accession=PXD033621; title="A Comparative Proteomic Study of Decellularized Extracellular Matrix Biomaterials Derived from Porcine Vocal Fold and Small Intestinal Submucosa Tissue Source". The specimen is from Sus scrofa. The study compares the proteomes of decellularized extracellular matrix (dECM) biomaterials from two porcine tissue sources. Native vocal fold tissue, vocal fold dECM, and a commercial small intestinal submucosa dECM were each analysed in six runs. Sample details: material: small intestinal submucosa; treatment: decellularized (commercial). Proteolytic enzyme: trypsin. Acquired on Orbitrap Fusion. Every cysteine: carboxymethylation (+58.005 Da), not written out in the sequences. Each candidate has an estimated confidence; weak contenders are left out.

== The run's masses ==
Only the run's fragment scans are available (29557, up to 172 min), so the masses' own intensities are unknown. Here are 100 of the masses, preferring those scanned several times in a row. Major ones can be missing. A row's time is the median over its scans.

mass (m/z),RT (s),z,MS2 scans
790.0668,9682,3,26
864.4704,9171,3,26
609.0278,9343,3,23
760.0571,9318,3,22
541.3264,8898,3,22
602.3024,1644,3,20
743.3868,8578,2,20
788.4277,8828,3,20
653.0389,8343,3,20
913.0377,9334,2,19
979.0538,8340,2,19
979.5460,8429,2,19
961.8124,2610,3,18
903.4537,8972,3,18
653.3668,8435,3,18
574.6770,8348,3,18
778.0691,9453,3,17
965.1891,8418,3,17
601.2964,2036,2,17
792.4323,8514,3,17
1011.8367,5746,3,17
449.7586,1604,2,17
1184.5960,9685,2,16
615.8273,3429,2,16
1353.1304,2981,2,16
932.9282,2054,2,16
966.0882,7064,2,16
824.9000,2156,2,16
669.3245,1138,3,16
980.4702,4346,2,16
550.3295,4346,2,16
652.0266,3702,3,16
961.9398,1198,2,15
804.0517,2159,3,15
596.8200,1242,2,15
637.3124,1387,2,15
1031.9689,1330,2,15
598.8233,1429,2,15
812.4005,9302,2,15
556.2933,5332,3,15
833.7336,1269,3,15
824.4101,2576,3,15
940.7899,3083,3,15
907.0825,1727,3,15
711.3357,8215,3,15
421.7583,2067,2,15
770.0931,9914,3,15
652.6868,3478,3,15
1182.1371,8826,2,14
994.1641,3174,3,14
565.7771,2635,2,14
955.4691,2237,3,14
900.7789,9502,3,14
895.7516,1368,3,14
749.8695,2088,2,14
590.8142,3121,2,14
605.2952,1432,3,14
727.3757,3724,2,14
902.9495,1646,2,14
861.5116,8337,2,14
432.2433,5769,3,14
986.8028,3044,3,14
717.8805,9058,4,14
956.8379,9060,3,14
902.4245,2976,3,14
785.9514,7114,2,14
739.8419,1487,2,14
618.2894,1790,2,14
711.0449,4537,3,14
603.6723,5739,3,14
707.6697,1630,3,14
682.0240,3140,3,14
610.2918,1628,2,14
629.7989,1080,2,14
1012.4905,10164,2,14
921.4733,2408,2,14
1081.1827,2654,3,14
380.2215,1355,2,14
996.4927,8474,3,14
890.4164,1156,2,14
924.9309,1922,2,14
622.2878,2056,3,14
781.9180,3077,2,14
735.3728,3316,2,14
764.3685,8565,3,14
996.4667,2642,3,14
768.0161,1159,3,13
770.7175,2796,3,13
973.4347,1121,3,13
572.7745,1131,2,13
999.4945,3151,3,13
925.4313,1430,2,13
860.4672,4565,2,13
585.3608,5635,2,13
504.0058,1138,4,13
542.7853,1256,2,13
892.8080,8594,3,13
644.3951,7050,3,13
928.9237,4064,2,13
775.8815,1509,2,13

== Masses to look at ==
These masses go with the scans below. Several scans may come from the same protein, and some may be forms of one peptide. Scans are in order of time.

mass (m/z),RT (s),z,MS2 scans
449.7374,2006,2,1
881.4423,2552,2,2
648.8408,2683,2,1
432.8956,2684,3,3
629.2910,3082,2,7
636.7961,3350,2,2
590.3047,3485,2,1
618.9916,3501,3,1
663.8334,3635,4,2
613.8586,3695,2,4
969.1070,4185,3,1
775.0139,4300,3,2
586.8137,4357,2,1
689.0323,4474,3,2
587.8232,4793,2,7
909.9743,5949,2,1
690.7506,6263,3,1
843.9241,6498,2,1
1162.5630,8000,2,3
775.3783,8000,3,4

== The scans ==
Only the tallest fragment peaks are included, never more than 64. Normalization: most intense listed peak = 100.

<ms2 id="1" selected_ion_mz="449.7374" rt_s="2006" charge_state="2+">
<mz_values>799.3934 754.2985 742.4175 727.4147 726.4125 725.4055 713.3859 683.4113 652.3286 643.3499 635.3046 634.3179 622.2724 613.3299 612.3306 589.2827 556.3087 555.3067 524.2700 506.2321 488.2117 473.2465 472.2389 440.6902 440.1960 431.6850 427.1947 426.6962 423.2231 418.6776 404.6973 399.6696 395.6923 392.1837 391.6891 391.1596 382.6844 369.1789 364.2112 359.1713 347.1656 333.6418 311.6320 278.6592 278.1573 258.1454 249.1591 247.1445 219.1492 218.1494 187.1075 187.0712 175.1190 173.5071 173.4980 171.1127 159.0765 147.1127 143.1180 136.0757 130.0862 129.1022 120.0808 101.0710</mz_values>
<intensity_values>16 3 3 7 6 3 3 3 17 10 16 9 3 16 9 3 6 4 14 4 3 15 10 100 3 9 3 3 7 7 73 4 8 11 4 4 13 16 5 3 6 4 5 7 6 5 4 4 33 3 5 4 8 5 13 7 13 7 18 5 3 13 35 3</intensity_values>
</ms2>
Peptide candidates: {"VFQTFEK": "99%"}
Fragment annotation: 101.07 = Imm-Q | 120.08 = Imm-F | 129.10 = y1-H2O+ | 130.09 = y1-NH3+ | 147.11 = y1+ | 219.15 = a2+ | 247.14 = b2+ | 258.15 = y2-H2O+ | 391.69 = y6-NH3++ | 423.22 = y3+ | 524.27 = y4+ | 634.32 = y5-H2O+ | 635.30 = y5-NH3+ | 652.33 = y5+ | 799.39 = y6+

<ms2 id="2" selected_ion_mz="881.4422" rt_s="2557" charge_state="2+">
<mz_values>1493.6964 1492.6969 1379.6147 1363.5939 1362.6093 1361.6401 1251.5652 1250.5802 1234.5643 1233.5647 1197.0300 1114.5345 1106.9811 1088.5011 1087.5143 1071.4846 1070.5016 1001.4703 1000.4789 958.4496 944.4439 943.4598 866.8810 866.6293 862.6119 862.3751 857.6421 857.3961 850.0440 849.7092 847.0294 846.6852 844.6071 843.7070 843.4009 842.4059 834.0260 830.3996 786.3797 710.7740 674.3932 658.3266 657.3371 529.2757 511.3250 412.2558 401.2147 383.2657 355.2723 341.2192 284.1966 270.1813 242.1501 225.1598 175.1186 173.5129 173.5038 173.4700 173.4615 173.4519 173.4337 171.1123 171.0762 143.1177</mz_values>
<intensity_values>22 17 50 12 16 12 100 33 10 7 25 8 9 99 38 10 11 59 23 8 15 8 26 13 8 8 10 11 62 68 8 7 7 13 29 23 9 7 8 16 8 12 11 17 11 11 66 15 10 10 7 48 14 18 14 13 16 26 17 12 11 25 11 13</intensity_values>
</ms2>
Peptide candidates: {"VAVLQYSGTGQ(deam)QQPER": "55%", "VAVLQYSGTGQQ(deam)QPER": "40%"}
Fragment annotation (first sequence): 143.12 = a2+ | 171.11 = b2+ | 175.12 = y1+ | 242.15 = internal-LQ | 270.18 = b3+ | 284.20 = internal-AVL | 341.22 = internal-VLQ | 355.27 = a4+ | 383.27 = b4+ | 401.21 = y3+ | 412.26 = internal-AVLQ | 511.33 = b5+ | 529.28 = y4+ | 657.34 = y5+ | 674.39 = b6+ | 786.38 = y6+ | 843.40 = y7+ | 944.44 = y8+ | 1001.47 = y9+ | 1070.50 = y10-H2O+ | 1071.48 = y10-NH3+ | 1088.50 = y10+ | 1233.56 = y11-H2O+ | 1234.56 = y11-H2O+ iso1 | 1251.57 = y11+ | 1362.61 = y12-NH3+ | 1379.61 = y12+ | 1492.70 = y13+ | 1493.70 = y13+ iso1

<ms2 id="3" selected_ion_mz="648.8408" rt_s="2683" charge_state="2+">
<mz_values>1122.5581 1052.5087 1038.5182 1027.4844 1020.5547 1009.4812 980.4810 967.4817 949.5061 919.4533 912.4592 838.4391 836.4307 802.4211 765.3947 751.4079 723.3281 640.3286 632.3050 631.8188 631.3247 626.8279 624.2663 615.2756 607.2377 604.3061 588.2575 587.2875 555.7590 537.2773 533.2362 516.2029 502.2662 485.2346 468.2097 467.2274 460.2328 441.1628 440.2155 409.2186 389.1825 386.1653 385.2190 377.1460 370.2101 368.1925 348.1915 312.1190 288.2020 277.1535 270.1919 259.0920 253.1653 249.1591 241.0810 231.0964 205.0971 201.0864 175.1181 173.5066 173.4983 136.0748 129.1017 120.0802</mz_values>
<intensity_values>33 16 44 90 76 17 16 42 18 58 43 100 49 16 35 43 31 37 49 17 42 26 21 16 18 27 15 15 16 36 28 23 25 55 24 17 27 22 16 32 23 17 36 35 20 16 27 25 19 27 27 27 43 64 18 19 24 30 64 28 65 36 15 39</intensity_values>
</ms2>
Peptide candidates: {"LRDFTLAM(diox)AAR": "85%"}
Fragment annotation: 120.08 = Imm-F | 175.12 = y1+ | 253.17 = b2-NH3+ | 270.19 = b2+ | 368.19 = b3-NH3+ | 377.15 = internal-AM(diox)AA | 385.22 = b3+ | 640.33 = prec-NH3++ | 765.39 = y7+ | 912.46 = y8+ | 980.48 = b8+ | 1009.48 = y9-H2O+ | 1027.48 = y9+ | 1122.56 = b10+

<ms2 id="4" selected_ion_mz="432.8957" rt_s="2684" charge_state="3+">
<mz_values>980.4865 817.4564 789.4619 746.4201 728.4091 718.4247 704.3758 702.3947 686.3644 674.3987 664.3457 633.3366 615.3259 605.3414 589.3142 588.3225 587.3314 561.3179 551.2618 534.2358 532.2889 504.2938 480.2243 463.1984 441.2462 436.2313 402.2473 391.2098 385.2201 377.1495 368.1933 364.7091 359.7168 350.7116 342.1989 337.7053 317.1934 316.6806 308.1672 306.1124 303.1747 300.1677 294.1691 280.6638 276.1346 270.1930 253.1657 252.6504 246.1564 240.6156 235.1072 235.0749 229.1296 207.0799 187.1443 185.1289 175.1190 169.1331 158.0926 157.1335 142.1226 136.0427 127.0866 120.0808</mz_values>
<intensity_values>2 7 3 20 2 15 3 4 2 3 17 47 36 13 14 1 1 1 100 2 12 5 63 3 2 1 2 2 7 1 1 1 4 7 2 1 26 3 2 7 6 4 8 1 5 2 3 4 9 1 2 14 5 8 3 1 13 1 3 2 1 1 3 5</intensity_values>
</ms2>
Same neutral mass as scan 3, in a different charge state and at about the same time. The peaks in common include that scan's b2+, b3+, b8+ and y1+.
Peptide candidates: {"LRDFTLAM(diox)AAR": "90%"}
Fragment annotation: 120.08 = Imm-F | 127.09 = b2-NH3++ | 157.13 = internal-LA-CO | 158.09 = y1-NH3+ | 175.12 = y1+ | 185.13 = internal-LA | 207.08 = internal-AM(diox)-CO | 229.13 = y2-NH3+ | 235.07 = internal-AM(diox) | 240.62 = y4++ | 246.16 = y2+ | 253.17 = b2-NH3+ | 270.19 = b2+ | 276.13 = y5++ | 300.17 = y3-NH3+ | 306.11 = internal-AM(diox)A | 308.17 = b5-H2O++ | 317.19 = y3+ | 364.71 = b6-H2O++ | 368.19 = b3-NH3+ | 377.15 = internal-AM(diox)AA | 385.22 = b3+ | 463.20 = y4-NH3+ | 480.22 = y4+ | 504.29 = a4+ | 532.29 = b4+ | 534.24 = y5-NH3+ | 551.26 = y5+ | 605.34 = a5+ | 615.33 = b5-H2O+ | 633.34 = b5+ | 664.35 = y6+ | 718.42 = a6+ | 728.41 = b6-H2O+ | 746.42 = b6+ | 789.46 = a7+ | 817.46 = b7+ | 980.49 = b8+

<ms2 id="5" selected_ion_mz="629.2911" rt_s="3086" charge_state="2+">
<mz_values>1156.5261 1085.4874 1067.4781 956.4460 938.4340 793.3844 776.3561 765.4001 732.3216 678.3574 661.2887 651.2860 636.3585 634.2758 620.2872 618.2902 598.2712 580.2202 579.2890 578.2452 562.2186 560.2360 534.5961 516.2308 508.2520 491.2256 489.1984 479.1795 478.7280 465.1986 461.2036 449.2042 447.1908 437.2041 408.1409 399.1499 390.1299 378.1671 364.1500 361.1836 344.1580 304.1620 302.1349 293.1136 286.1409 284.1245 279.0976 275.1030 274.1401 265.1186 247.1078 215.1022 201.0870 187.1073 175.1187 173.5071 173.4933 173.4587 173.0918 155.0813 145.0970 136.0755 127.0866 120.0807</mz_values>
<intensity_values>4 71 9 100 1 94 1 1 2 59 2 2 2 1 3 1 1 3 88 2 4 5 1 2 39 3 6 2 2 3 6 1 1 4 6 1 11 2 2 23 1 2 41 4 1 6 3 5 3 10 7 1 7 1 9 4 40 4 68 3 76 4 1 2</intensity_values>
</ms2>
Peptide candidates: {"TAEYDVAFGER": "99%"}
Fragment annotation: 120.08 = Imm-F | 136.08 = Imm-Y | 145.10 = a2+ | 155.08 = b2-H2O+ | 173.09 = b2+ | 175.12 = y1+ | 187.11 = internal-DV-CO | 201.09 = internal-AE | 215.10 = internal-DV | 265.12 = internal-EY-CO | 274.14 = a3+ | 275.10 = internal-EY-H2O | 279.10 = internal-YD | 284.12 = b3-H2O+ | 286.14 = internal-DVA | 293.11 = internal-EY | 302.13 = b3+ | 304.16 = y2+ | 344.16 = y3-NH3+ | 361.18 = y3+ | 364.15 = internal-AEY | 378.17 = internal-YDV | 390.13 = internal-EYD-H2O | 408.14 = internal-EYD | 437.20 = a4+ | 447.19 = b4-H2O+ | 449.20 = internal-YDVA | 465.20 = b4+ | 478.73 = y8++ | 479.18 = internal-AEYD | 491.23 = y4-NH3+ | 508.25 = y4+ | 562.22 = b5-H2O+ | 579.29 = y5+ | 580.22 = b5+ | 620.29 = prec-H2O++ | 661.29 = b6-H2O+ | 678.36 = y6+ | 732.32 = b7-H2O+ | 776.36 = y7-NH3+ | 793.38 = y7+ | 938.43 = y8-H2O+ | 956.45 = y8+ | 1067.48 = y9-H2O+ | 1085.49 = y9+ | 1156.53 = y10+

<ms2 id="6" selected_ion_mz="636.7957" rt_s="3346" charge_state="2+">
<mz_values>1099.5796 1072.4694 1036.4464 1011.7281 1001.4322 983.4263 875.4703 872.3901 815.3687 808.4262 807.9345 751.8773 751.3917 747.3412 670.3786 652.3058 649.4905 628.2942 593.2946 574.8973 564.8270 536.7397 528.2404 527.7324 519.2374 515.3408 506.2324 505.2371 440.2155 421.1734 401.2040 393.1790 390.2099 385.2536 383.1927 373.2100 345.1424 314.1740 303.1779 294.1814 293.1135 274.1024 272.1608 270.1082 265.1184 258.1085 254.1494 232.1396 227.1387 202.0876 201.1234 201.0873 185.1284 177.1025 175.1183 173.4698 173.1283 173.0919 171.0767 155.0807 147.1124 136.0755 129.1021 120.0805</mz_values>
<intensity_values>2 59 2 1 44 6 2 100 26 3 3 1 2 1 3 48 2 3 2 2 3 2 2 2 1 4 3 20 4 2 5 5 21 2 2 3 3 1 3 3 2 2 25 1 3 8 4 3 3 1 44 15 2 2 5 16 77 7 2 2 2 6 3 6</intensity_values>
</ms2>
Peptide candidates: {"SLAEGYFDSAGR": "99%"}
Fragment annotation: 120.08 = Imm-F | 136.08 = Imm-Y | 173.09 = internal-AE-CO | 173.13 = a2+ | 175.12 = y1+ | 185.13 = internal-LA | 201.09 = internal-AE | 201.12 = b2+ | 232.14 = y2+ | 254.15 = b3-H2O+ | 258.11 = internal-AEG | 272.16 = b3+ | 274.10 = internal-DSA | 303.18 = y3+ | 314.17 = internal-LAE | 373.21 = a4+ | 383.19 = b4-H2O+ | 390.21 = y4+ | 401.20 = b4+ | 421.17 = internal-AEGY | 440.22 = b5-H2O+ | 505.24 = y5+ | 527.73 = y10-H2O++ | 536.74 = y10++ | 652.31 = y6+ | 815.37 = y7+ | 872.39 = y8+ | 983.43 = y9-H2O+ | 1001.43 = y9+ | 1072.47 = y10+

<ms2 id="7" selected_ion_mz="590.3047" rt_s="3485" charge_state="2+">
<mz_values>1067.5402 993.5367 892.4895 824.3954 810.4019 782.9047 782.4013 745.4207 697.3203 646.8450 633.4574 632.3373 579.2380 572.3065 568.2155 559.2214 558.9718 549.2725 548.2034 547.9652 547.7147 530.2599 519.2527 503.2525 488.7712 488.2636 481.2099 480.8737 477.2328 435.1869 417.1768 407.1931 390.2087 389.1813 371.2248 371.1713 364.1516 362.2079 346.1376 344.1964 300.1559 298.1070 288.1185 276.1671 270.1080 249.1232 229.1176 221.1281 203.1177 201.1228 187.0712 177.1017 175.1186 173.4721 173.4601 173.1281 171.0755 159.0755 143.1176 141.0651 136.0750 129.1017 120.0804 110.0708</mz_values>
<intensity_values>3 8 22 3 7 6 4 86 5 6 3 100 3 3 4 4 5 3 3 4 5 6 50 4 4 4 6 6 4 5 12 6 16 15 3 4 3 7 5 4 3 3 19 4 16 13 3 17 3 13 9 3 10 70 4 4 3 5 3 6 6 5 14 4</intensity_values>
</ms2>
Peptide candidates: {"ADTFLLENTR": "99%"}
Fragment annotation: 120.08 = Imm-F | 159.08 = a2+ | 175.12 = y1+ | 187.07 = b2+ | 221.13 = internal-TF-CO | 249.12 = internal-TF | 270.11 = b3-H2O+ | 276.17 = y2+ | 288.12 = b3+ | 344.20 = internal-TFL-H2O | 346.14 = internal-DTF-H2O | 362.21 = internal-TFL | 364.15 = internal-DTF | 390.21 = y3+ | 407.19 = a4+ | 417.18 = b4-H2O+ | 435.19 = b4+ | 477.23 = internal-DTFL | 488.26 = y8-H2O++ | 519.25 = y4+ | 530.26 = b5-H2O+ | 632.34 = y5+ | 745.42 = y6+ | 892.49 = y7+ | 993.54 = y8+

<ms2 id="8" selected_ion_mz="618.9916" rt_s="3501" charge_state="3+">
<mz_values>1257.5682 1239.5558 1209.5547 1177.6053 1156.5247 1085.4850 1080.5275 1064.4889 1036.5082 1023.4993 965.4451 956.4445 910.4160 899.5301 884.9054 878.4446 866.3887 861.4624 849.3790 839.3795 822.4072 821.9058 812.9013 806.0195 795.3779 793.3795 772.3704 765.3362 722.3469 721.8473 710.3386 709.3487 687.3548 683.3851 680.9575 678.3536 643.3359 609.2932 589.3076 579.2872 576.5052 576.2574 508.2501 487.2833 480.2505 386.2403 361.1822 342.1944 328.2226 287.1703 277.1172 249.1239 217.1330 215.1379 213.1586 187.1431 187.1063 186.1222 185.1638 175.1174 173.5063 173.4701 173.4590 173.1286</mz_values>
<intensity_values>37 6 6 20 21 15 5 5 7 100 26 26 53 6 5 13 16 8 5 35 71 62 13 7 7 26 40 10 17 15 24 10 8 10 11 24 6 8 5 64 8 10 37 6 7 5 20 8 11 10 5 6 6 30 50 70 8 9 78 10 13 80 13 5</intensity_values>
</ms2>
Against scan 5, the neutral mass is about 597.39 Da heavier. The peaks in common include that scan's y3+, y4+, y5+, y6+, y7+, y8+, y9+ and y10+. Shifted by that mass: that scan's b5+ to 1177.61 (b11+ here).
Peptide candidates: {"VLVTGKTAEYDVAFGER": "99%"}
Fragment annotation: 175.12 = y1+ | 185.16 = a2+ | 186.12 = internal-GK | 213.16 = b2+ | 287.17 = internal-TGK | 361.18 = y3+ | 386.24 = internal-VTGK | 508.25 = y4+ | 579.29 = y5+ | 589.31 = b11++ | 678.35 = y6+ | 721.85 = y13++ | 722.35 = y13++ iso1 | 772.37 = y14++ | 793.38 = y7+ | 812.90 = y15-H2O++ | 821.91 = y15++ | 822.41 = y15++ iso1 | 878.44 = y16++ | 956.44 = y8+ | 1085.49 = y9+ | 1156.52 = y10+ | 1177.61 = b11+ | 1239.56 = y11-H2O+ | 1257.57 = y11+

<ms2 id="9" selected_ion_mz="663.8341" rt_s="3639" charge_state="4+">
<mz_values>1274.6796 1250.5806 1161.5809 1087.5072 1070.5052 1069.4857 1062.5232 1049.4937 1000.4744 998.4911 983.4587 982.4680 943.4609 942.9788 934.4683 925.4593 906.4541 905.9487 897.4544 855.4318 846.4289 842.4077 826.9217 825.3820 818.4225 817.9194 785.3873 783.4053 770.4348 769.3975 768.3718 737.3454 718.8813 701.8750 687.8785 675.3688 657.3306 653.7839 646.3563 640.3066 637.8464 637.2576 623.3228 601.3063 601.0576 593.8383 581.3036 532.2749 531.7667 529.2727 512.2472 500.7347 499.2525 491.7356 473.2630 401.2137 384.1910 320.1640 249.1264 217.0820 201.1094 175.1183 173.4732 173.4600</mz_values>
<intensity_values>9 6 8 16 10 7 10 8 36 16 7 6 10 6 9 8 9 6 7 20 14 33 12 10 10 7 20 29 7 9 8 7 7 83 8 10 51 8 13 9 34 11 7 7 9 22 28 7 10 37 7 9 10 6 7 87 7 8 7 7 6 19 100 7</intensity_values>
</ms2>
Peptide candidates: {"TDPAHDVRVAVLQYSGTGQQQPER": "99%"}
Fragment annotation: 175.12 = y1+ | 201.11 = y3++ | 217.08 = b2+ | 320.16 = y5-H2O++ | 384.19 = y3-NH3+ | 401.21 = y3+ | 491.74 = y9-H2O++ | 500.73 = y9++ | 512.25 = y4-NH3+ | 529.27 = y4+ | 531.77 = b10++ | 581.30 = b11++ | 623.32 = b18+++ | 637.26 = b6+ | 637.85 = b12++ | 640.31 = y5-NH3+ | 657.33 = y5+ | 701.88 = b13++ | 737.35 = y13-H2O++ | 768.37 = y6-NH3+ | 783.41 = b14++ | 785.39 = y6+ | 817.92 = b15-H2O++ | 818.42 = b15-H2O++ iso1 | 825.38 = y7-NH3+ | 826.92 = b15++ | 842.41 = y7+ | 846.43 = b16-H2O++ | 855.43 = b16++ | 897.45 = b17-NH3++ | 905.95 = b17++ | 906.45 = b17++ iso1 | 925.46 = y8-H2O+ | 934.47 = b18++ | 943.46 = y8+ | 982.47 = y9-H2O+ | 983.46 = y9-NH3+ | 998.49 = b19++ | 1000.47 = y9+ | 1062.52 = b10+ | 1069.49 = y10-H2O+ | 1087.51 = y10+ | 1161.58 = b11+ | 1250.58 = y11+ | 1274.68 = b12+

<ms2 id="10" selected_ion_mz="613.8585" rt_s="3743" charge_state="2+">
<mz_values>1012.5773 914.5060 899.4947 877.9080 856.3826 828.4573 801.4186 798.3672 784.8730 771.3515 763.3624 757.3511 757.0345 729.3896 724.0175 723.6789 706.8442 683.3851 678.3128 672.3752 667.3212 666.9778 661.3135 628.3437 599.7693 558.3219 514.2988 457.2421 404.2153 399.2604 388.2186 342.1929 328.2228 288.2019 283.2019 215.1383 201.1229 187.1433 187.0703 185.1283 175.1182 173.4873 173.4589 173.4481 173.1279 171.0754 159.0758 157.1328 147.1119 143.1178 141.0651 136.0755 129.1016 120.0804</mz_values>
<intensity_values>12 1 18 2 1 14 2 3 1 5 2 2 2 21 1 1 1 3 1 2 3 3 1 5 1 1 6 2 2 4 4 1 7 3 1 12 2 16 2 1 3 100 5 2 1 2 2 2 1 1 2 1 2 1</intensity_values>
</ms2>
Peptide candidates: {"TLLAVTNPEIR": "99%"}
Fragment annotation: 175.12 = y1+ | 187.14 = a2+ | 215.14 = b2+ | 288.20 = y2+ | 328.22 = b3+ | 399.26 = b4+ | 514.30 = y4+ | 628.34 = y5+ | 729.39 = y6+ | 828.46 = y7+ | 899.49 = y8+ | 1012.58 = y9+

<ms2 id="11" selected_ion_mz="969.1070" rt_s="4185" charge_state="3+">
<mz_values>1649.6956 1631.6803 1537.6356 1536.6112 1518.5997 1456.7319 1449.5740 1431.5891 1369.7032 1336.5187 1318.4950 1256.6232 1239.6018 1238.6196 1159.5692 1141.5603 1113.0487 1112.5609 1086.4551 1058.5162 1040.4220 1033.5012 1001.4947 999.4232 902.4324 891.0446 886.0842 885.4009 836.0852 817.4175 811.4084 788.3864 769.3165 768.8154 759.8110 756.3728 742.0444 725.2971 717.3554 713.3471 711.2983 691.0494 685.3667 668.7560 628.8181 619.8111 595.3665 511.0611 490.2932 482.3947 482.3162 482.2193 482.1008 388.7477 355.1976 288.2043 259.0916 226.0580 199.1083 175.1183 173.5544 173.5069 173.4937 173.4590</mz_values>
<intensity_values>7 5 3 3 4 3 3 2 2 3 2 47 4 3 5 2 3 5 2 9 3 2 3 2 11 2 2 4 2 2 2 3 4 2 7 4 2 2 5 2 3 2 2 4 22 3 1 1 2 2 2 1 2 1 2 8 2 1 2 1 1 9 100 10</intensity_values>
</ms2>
Peptide candidates: {"EESSSGSSH(ox)AVM(ox)DISLPTGVNANAEDLR": "30%"}
Fragment annotation: 175.12 = y1+ | 199.11 = internal-PT | 259.09 = b2+ | 288.20 = y2+ | 355.20 = internal-PTGV | 619.81 = y12-H2O++ | 628.82 = y12++ | 668.76 = b13++ | 685.37 = y13++ | 717.36 = y6+ | 725.30 = b14++ | 759.81 = b15-H2O++ | 768.82 = b15++ | 769.32 = b15++ iso1 | 788.39 = y7+ | 885.40 = y8-NH3+ | 902.43 = y8+ | 1001.49 = y9+ | 1058.52 = y10+ | 1086.46 = b22-NH3++ | 1113.05 = y21-NH3++ | 1141.56 = y11-H2O+ | 1159.57 = y11+ | 1238.62 = y12-H2O+ | 1239.60 = y12-NH3+ | 1256.62 = y12+ | 1318.50 = b13-H2O+ | 1336.52 = b13+ | 1369.70 = y13+ | 1431.59 = b14-H2O+ | 1449.57 = b14+ | 1456.73 = y14+ | 1518.60 = b15-H2O+ | 1536.61 = b15+ | 1631.68 = b16-H2O+ | 1649.70 = b16+

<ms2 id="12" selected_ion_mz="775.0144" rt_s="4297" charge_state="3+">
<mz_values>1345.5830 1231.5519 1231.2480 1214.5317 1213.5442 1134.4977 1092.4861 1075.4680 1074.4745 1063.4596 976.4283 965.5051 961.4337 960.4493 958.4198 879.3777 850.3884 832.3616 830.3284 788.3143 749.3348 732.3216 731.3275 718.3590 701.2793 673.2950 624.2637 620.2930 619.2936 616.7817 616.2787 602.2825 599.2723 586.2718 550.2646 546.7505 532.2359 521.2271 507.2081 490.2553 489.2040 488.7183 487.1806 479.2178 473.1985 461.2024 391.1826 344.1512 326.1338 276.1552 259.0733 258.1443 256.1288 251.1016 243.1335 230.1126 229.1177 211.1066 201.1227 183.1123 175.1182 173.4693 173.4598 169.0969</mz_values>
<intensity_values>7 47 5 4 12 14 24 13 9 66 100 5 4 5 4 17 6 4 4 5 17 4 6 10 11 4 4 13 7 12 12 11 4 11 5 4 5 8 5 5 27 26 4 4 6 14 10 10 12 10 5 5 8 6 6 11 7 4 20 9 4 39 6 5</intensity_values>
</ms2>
Peptide candidates: {"EVDYLETQNPASPCVEVDEK": "99%"}
Fragment annotation: 169.10 = internal-PA | 201.12 = a2+ | 211.11 = b2-H2O+ | 229.12 = b2+ | 230.11 = internal-TQ | 243.13 = internal-LE | 256.13 = internal-PAS | 258.14 = y2-H2O+ | 259.07 = internal-PC | 276.16 = y2+ | 326.13 = b3-H2O+ | 391.18 = y3+ | 473.20 = internal-ETQN | 488.72 = y8++ | 489.20 = internal-CVEV | 490.26 = y4+ | 507.21 = b4+ | 521.23 = internal-DYLE | 532.24 = y9++ | 602.28 = b5-H2O+ | 616.28 = y11++ | 616.78 = y11++ iso1 | 619.29 = y5+ | 620.29 = b5+ | 673.30 = y12++ | 701.28 = internal-PCVEVD | 718.36 = y6+ | 731.33 = b6-H2O+ | 749.33 = b6+ | 850.39 = b7+ | 879.38 = y7+ | 958.42 = y8-H2O+ | 976.43 = y8+ | 1063.46 = y9+ | 1074.47 = b9-H2O+ | 1092.49 = b9+ | 1134.50 = y10+ | 1213.54 = y11-H2O+ | 1214.53 = y11-NH3+ | 1231.55 = y11+ | 1345.58 = y12+

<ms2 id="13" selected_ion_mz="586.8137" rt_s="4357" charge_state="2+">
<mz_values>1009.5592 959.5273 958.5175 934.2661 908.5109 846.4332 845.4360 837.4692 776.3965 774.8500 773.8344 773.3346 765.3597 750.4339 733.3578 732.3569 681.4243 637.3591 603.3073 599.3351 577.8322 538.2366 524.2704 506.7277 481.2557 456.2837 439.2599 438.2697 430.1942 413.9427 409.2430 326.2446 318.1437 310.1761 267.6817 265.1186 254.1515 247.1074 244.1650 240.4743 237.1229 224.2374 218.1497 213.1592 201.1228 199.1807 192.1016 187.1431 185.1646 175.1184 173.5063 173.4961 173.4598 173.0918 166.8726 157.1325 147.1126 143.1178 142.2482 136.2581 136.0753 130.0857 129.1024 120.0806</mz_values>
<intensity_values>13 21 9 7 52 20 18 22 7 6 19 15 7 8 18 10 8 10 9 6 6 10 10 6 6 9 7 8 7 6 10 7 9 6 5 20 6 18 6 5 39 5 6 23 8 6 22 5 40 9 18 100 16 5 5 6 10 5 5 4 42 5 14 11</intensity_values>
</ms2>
Peptide candidates: {"YTASLLDVYK": "99%"}
Fragment annotation: 129.10 = y1-H2O+ | 130.09 = y1-NH3+ | 136.08 = Imm-Y | 147.11 = y1+ | 237.12 = a2+ | 247.11 = b2-H2O+ | 265.12 = b2+ | 310.18 = y2+ | 318.14 = b3-H2O+ | 409.24 = y3+ | 524.27 = y4+ | 637.36 = y5+ | 750.43 = y6+ | 837.47 = y7+ | 845.44 = b8-H2O+ | 908.51 = y8+ | 1009.56 = y9+
Another precursor seems to contribute: LVILEGELER (2+), giving 175.12 = y1+ | 213.16 = b2+ | 326.24 = b3+ | 603.31 = y5+ | 732.36 = y6+ | 958.52 = y8+

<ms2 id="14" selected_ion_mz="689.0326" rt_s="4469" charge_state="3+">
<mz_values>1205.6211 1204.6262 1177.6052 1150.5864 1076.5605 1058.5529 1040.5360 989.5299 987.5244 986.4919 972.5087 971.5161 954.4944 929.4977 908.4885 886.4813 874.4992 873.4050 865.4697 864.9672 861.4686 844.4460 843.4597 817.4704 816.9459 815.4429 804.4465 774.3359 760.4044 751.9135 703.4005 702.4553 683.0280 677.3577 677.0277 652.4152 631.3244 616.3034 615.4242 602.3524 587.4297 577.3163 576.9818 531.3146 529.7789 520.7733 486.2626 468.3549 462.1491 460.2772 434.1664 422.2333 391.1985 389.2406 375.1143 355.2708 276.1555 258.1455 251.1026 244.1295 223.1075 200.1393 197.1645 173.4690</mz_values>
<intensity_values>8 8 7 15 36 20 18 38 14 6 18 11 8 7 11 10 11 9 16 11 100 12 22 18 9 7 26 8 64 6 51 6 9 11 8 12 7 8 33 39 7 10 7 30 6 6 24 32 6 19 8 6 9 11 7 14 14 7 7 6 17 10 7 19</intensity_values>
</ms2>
Peptide candidates: {"KLLLFSDGN(deam)SQGTTAAAIEK": "40%"}
Fragment annotation: 244.13 = internal-TAA | 258.15 = y2-H2O+ | 276.16 = y2+ | 355.27 = b3+ | 375.11 = internal-SDGN(deam) | 389.24 = y3+ | 422.23 = y9-H2O++ | 460.28 = y4+ | 468.35 = b4+ | 486.26 = b9-H2O++ | 529.78 = b10-H2O++ | 531.31 = y5+ | 587.43 = a5+ | 602.35 = y6+ | 615.42 = b5+ | 631.32 = b12++ | 683.03 = prec-H2O+++ | 702.46 = b6+ | 703.40 = y7+ | 804.45 = y8+ | 843.46 = y9-H2O+ | 844.45 = y9-NH3+ | 861.47 = y9+ | 874.50 = b8+ | 971.52 = b9-H2O+ | 972.51 = b9-NH3+ | 989.53 = b9+ | 1058.55 = b10-H2O+ | 1076.56 = b10+ | 1204.63 = b11+ | 1205.62 = b11+ iso1

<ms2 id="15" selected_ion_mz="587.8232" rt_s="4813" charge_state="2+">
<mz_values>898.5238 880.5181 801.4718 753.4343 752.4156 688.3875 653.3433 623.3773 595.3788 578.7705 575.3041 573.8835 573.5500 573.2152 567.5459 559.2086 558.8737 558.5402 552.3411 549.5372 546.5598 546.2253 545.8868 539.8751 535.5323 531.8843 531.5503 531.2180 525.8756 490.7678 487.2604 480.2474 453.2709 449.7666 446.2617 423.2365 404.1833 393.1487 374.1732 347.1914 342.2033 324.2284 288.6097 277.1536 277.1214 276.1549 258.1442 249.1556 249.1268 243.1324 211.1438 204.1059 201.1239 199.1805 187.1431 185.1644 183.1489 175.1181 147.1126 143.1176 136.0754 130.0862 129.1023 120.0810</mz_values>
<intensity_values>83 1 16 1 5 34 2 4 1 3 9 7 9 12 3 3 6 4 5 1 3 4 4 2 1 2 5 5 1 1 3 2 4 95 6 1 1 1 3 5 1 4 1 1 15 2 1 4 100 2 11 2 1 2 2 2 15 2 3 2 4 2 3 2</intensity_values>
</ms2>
Peptide candidates: {"M(diox)LPLLEVAEK": "85%"}
Fragment annotation: 129.10 = y1-H2O+ | 130.09 = y1-NH3+ | 147.11 = y1+ | 183.15 = internal-LP-CO | 211.14 = internal-LP | 243.13 = internal-LE | 249.13 = a2+ | 258.14 = y2-H2O+ | 276.15 = y2+ | 277.12 = b2+ | 324.23 = internal-LPL | 342.20 = internal-LEV | 347.19 = y3+ | 374.17 = b3+ | 446.26 = y4+ | 449.77 = y8++ | 453.27 = internal-PLLE | 487.26 = b4+ | 552.34 = internal-PLLEV | 575.30 = y5+ | 623.38 = internal-PLLEVA | 688.39 = y6+ | 801.47 = y7+ | 880.52 = y8-H2O+ | 898.52 = y8+

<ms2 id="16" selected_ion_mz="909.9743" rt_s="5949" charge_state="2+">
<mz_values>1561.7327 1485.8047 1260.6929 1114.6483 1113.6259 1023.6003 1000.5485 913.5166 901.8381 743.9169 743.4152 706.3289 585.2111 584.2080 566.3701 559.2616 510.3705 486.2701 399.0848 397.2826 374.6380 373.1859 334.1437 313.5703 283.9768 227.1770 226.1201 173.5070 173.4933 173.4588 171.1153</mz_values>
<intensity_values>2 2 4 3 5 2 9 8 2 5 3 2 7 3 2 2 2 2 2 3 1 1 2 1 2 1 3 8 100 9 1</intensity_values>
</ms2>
Peptide candidates: {"LGM(diox)PQFLSPEAQSLLR": "40%"}
Fragment annotation: 171.12 = b2+ | 334.14 = b3+ | 559.26 = b5+ | 706.33 = b6+ | 743.42 = y13++ | 743.92 = y13++ iso1 | 913.52 = y8+ | 1000.55 = y9+ | 1113.63 = y10+ | 1260.69 = y11+ | 1485.80 = y13+

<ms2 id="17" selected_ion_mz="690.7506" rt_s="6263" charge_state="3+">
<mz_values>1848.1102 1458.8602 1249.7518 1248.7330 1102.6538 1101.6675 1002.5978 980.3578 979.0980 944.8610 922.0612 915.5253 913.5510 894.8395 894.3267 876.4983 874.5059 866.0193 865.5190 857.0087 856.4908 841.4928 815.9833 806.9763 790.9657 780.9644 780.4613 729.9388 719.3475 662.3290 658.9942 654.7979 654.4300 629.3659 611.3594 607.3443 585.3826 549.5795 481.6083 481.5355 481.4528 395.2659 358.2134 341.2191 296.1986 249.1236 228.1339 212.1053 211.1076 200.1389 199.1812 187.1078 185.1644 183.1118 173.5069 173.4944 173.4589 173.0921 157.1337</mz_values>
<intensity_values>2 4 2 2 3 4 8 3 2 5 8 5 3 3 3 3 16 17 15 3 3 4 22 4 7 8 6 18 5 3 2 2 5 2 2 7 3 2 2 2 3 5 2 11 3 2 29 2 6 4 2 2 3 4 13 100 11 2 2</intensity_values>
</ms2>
Peptide candidates: {"LNLVATPLFVKPGIPYSIK": "99%"}
Fragment annotation: 173.09 = internal-AT | 200.14 = a2+ | 211.11 = b2-NH3+ | 228.13 = b2+ | 341.22 = b3+ | 358.21 = internal-PLF | 607.34 = y5+ | 729.94 = y13++ | 780.46 = y14++ | 780.96 = y14++ iso1 | 806.98 = y15-H2O++ | 815.98 = y15++ | 856.49 = y8-H2O+ | 857.01 = y16-NH3++ | 865.52 = y16++ | 866.02 = y16++ iso1 | 874.51 = y8+ | 913.55 = y17-NH3++ | 922.06 = y17++ | 1002.60 = y9+ | 1101.67 = y10+ | 1248.73 = y11+ | 1458.86 = y13+

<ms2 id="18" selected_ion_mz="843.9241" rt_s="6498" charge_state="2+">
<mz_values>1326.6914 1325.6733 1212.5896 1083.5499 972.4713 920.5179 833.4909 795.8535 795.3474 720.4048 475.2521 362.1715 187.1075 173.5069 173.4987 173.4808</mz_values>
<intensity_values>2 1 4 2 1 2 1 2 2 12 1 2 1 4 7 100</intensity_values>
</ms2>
Peptide candidates: {"DVFLEM(diox)SIPYSVVR": "40%"}
Fragment annotation: 187.11 = a2+ | 362.17 = b3+ | 475.25 = b4+ | 720.40 = y6+ | 833.49 = y7+ | 920.52 = y8+ | 1083.55 = y9+ | 1212.59 = y10+ | 1325.67 = y11+

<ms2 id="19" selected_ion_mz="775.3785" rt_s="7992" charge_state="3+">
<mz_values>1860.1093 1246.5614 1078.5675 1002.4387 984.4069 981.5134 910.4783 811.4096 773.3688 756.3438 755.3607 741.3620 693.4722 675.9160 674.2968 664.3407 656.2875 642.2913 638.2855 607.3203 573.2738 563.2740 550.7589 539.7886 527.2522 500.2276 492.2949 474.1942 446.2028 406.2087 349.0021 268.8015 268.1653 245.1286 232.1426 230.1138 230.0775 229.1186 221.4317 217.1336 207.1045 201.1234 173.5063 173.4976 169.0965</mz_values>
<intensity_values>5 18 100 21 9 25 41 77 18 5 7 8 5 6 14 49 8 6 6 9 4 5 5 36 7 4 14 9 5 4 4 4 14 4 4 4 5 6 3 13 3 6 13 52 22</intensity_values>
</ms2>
Peptide candidates: {"VEESTQVGGDPFPAVFGDFLGR": "99%"}
Fragment annotation: 169.10 = internal-PA | 201.12 = a2+ | 217.13 = internal-PF-CO | 229.12 = b2+ | 230.08 = internal-GGD | 230.11 = internal-TQ | 232.14 = y2+ | 245.13 = internal-PF | 268.17 = internal-PAV | 406.21 = y7++ | 492.29 = y4+ | 539.79 = y10++ | 607.32 = y5+ | 656.29 = b6-H2O+ | 664.34 = y6+ | 674.30 = b6+ | 755.36 = b7-H2O+ | 756.34 = b7-NH3+ | 773.37 = b7+ | 811.41 = y7+ | 910.48 = y8+ | 981.51 = y9+ | 1002.44 = b10+ | 1078.57 = y10+ | 1246.56 = b12+

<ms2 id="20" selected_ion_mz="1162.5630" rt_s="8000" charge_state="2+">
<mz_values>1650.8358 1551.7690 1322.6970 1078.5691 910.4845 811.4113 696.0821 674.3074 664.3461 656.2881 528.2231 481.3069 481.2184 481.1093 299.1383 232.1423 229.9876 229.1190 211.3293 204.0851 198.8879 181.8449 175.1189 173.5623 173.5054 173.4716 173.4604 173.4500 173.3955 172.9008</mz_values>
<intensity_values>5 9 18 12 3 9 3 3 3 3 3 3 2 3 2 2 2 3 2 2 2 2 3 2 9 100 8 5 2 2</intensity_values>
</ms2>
Same neutral mass as scan 19, at another charge and at about the same time. Shared peaks include that scan's b2+, b6+, y2+, y6+, y7+, y8+ and y10+.
Peptide candidates: {"VEESTQVGGDPFPAVFGDFLGR": "90%"}
Fragment annotation: 175.12 = y1+ | 229.12 = b2+ | 232.14 = y2+ | 656.29 = b6-H2O+ | 664.35 = y6+ | 674.31 = b6+ | 811.41 = y7+ | 910.48 = y8+ | 1078.57 = y10+ | 1322.70 = y12+ | 1551.77 = y15+ | 1650.84 = y16+

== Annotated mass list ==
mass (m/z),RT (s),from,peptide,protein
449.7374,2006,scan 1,VFQTFEK,Complement component C5 (Q6VPV1)
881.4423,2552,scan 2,VAVLQYSGTGQ(deam)QQPER (site uncertain),Collagen alpha-1(VI) chain (A0A480QX91)
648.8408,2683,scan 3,LRDFTLAM(diox)AAR,OLFML3
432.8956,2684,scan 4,LRDFTLAM(diox)AAR,OLFML3
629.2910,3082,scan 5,TAEYDVAFGER,Collagen alpha-1(VI) chain (A0A480QX91)
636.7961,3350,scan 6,SLAEGYFDSAGR,LANCL1
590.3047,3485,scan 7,ADTFLLENTR,Complement component C5 (Q6VPV1)
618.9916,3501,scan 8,VLVTGKTAEYDVAFGER,Collagen alpha-1(VI) chain (A0A480QX91)
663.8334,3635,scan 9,TDPAHDVRVAVLQYSGTGQQQPER,Collagen alpha-1(VI) chain (A0A480QX91)
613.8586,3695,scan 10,TLLAVTNPEIR,Complement component C5 (Q6VPV1)
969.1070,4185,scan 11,EESSSGSSH(ox)AVM(ox)DISLPTGVNANAEDLR (only a guess),"Complement component C5 (Q6VPV1), if the peptide is right"
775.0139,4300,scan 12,EVDYLETQNPASPCVEVDEK,OLFML3
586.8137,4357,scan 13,YTASLLDVYK,Complement component C5 (Q6VPV1)
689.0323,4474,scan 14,KLLLFSDGN(deam)SQGTTAAAIEK (only a guess),"Collagen alpha-1(VI) chain (A0A480QX91), if the peptide is right"
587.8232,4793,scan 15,M(diox)LPLLEVAEK,OLFML3
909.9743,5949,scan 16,LGM(diox)PQFLSPEAQSLLR (only a guess),"RPS6KA3, if the peptide is right"
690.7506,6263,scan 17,LNLVATPLFVKPGIPYSIK,Complement component C5 (Q6VPV1)
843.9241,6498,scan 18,DVFLEM(diox)SIPYSVVR (only a guess),"Complement component C5 (Q6VPV1), if the peptide is right"
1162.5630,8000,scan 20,VEESTQVGGDPFPAVFGDFLGR,FLNC
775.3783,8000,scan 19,VEESTQVGGDPFPAVFGDFLGR,FLNC

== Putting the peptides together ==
- Scans 1, 7, 10, 13 and 17: 5 peptides of Complement component C5 (Q6VPV1). These scans cover residues 354-372, 623-629, 756-766, 1171-1180 and 1575-1584 of its 1677 residues. Scans 11 and 18 may belong here too.
- Scans 2, 5, 8 and 9: 4 peptides of Collagen alpha-1(VI) chain (A0A480QX91). These scans cover residues 986-1009 and 1106-1122 of its 1149 residues. Scan 14 may belong here too.
- Scans 3, 4, 12 and 15: 3 peptides of Olfactomedin like 3 (OLFML3, H6UWK6). These scans cover residues 62-71, 93-112 and 187-197 of its 407 residues.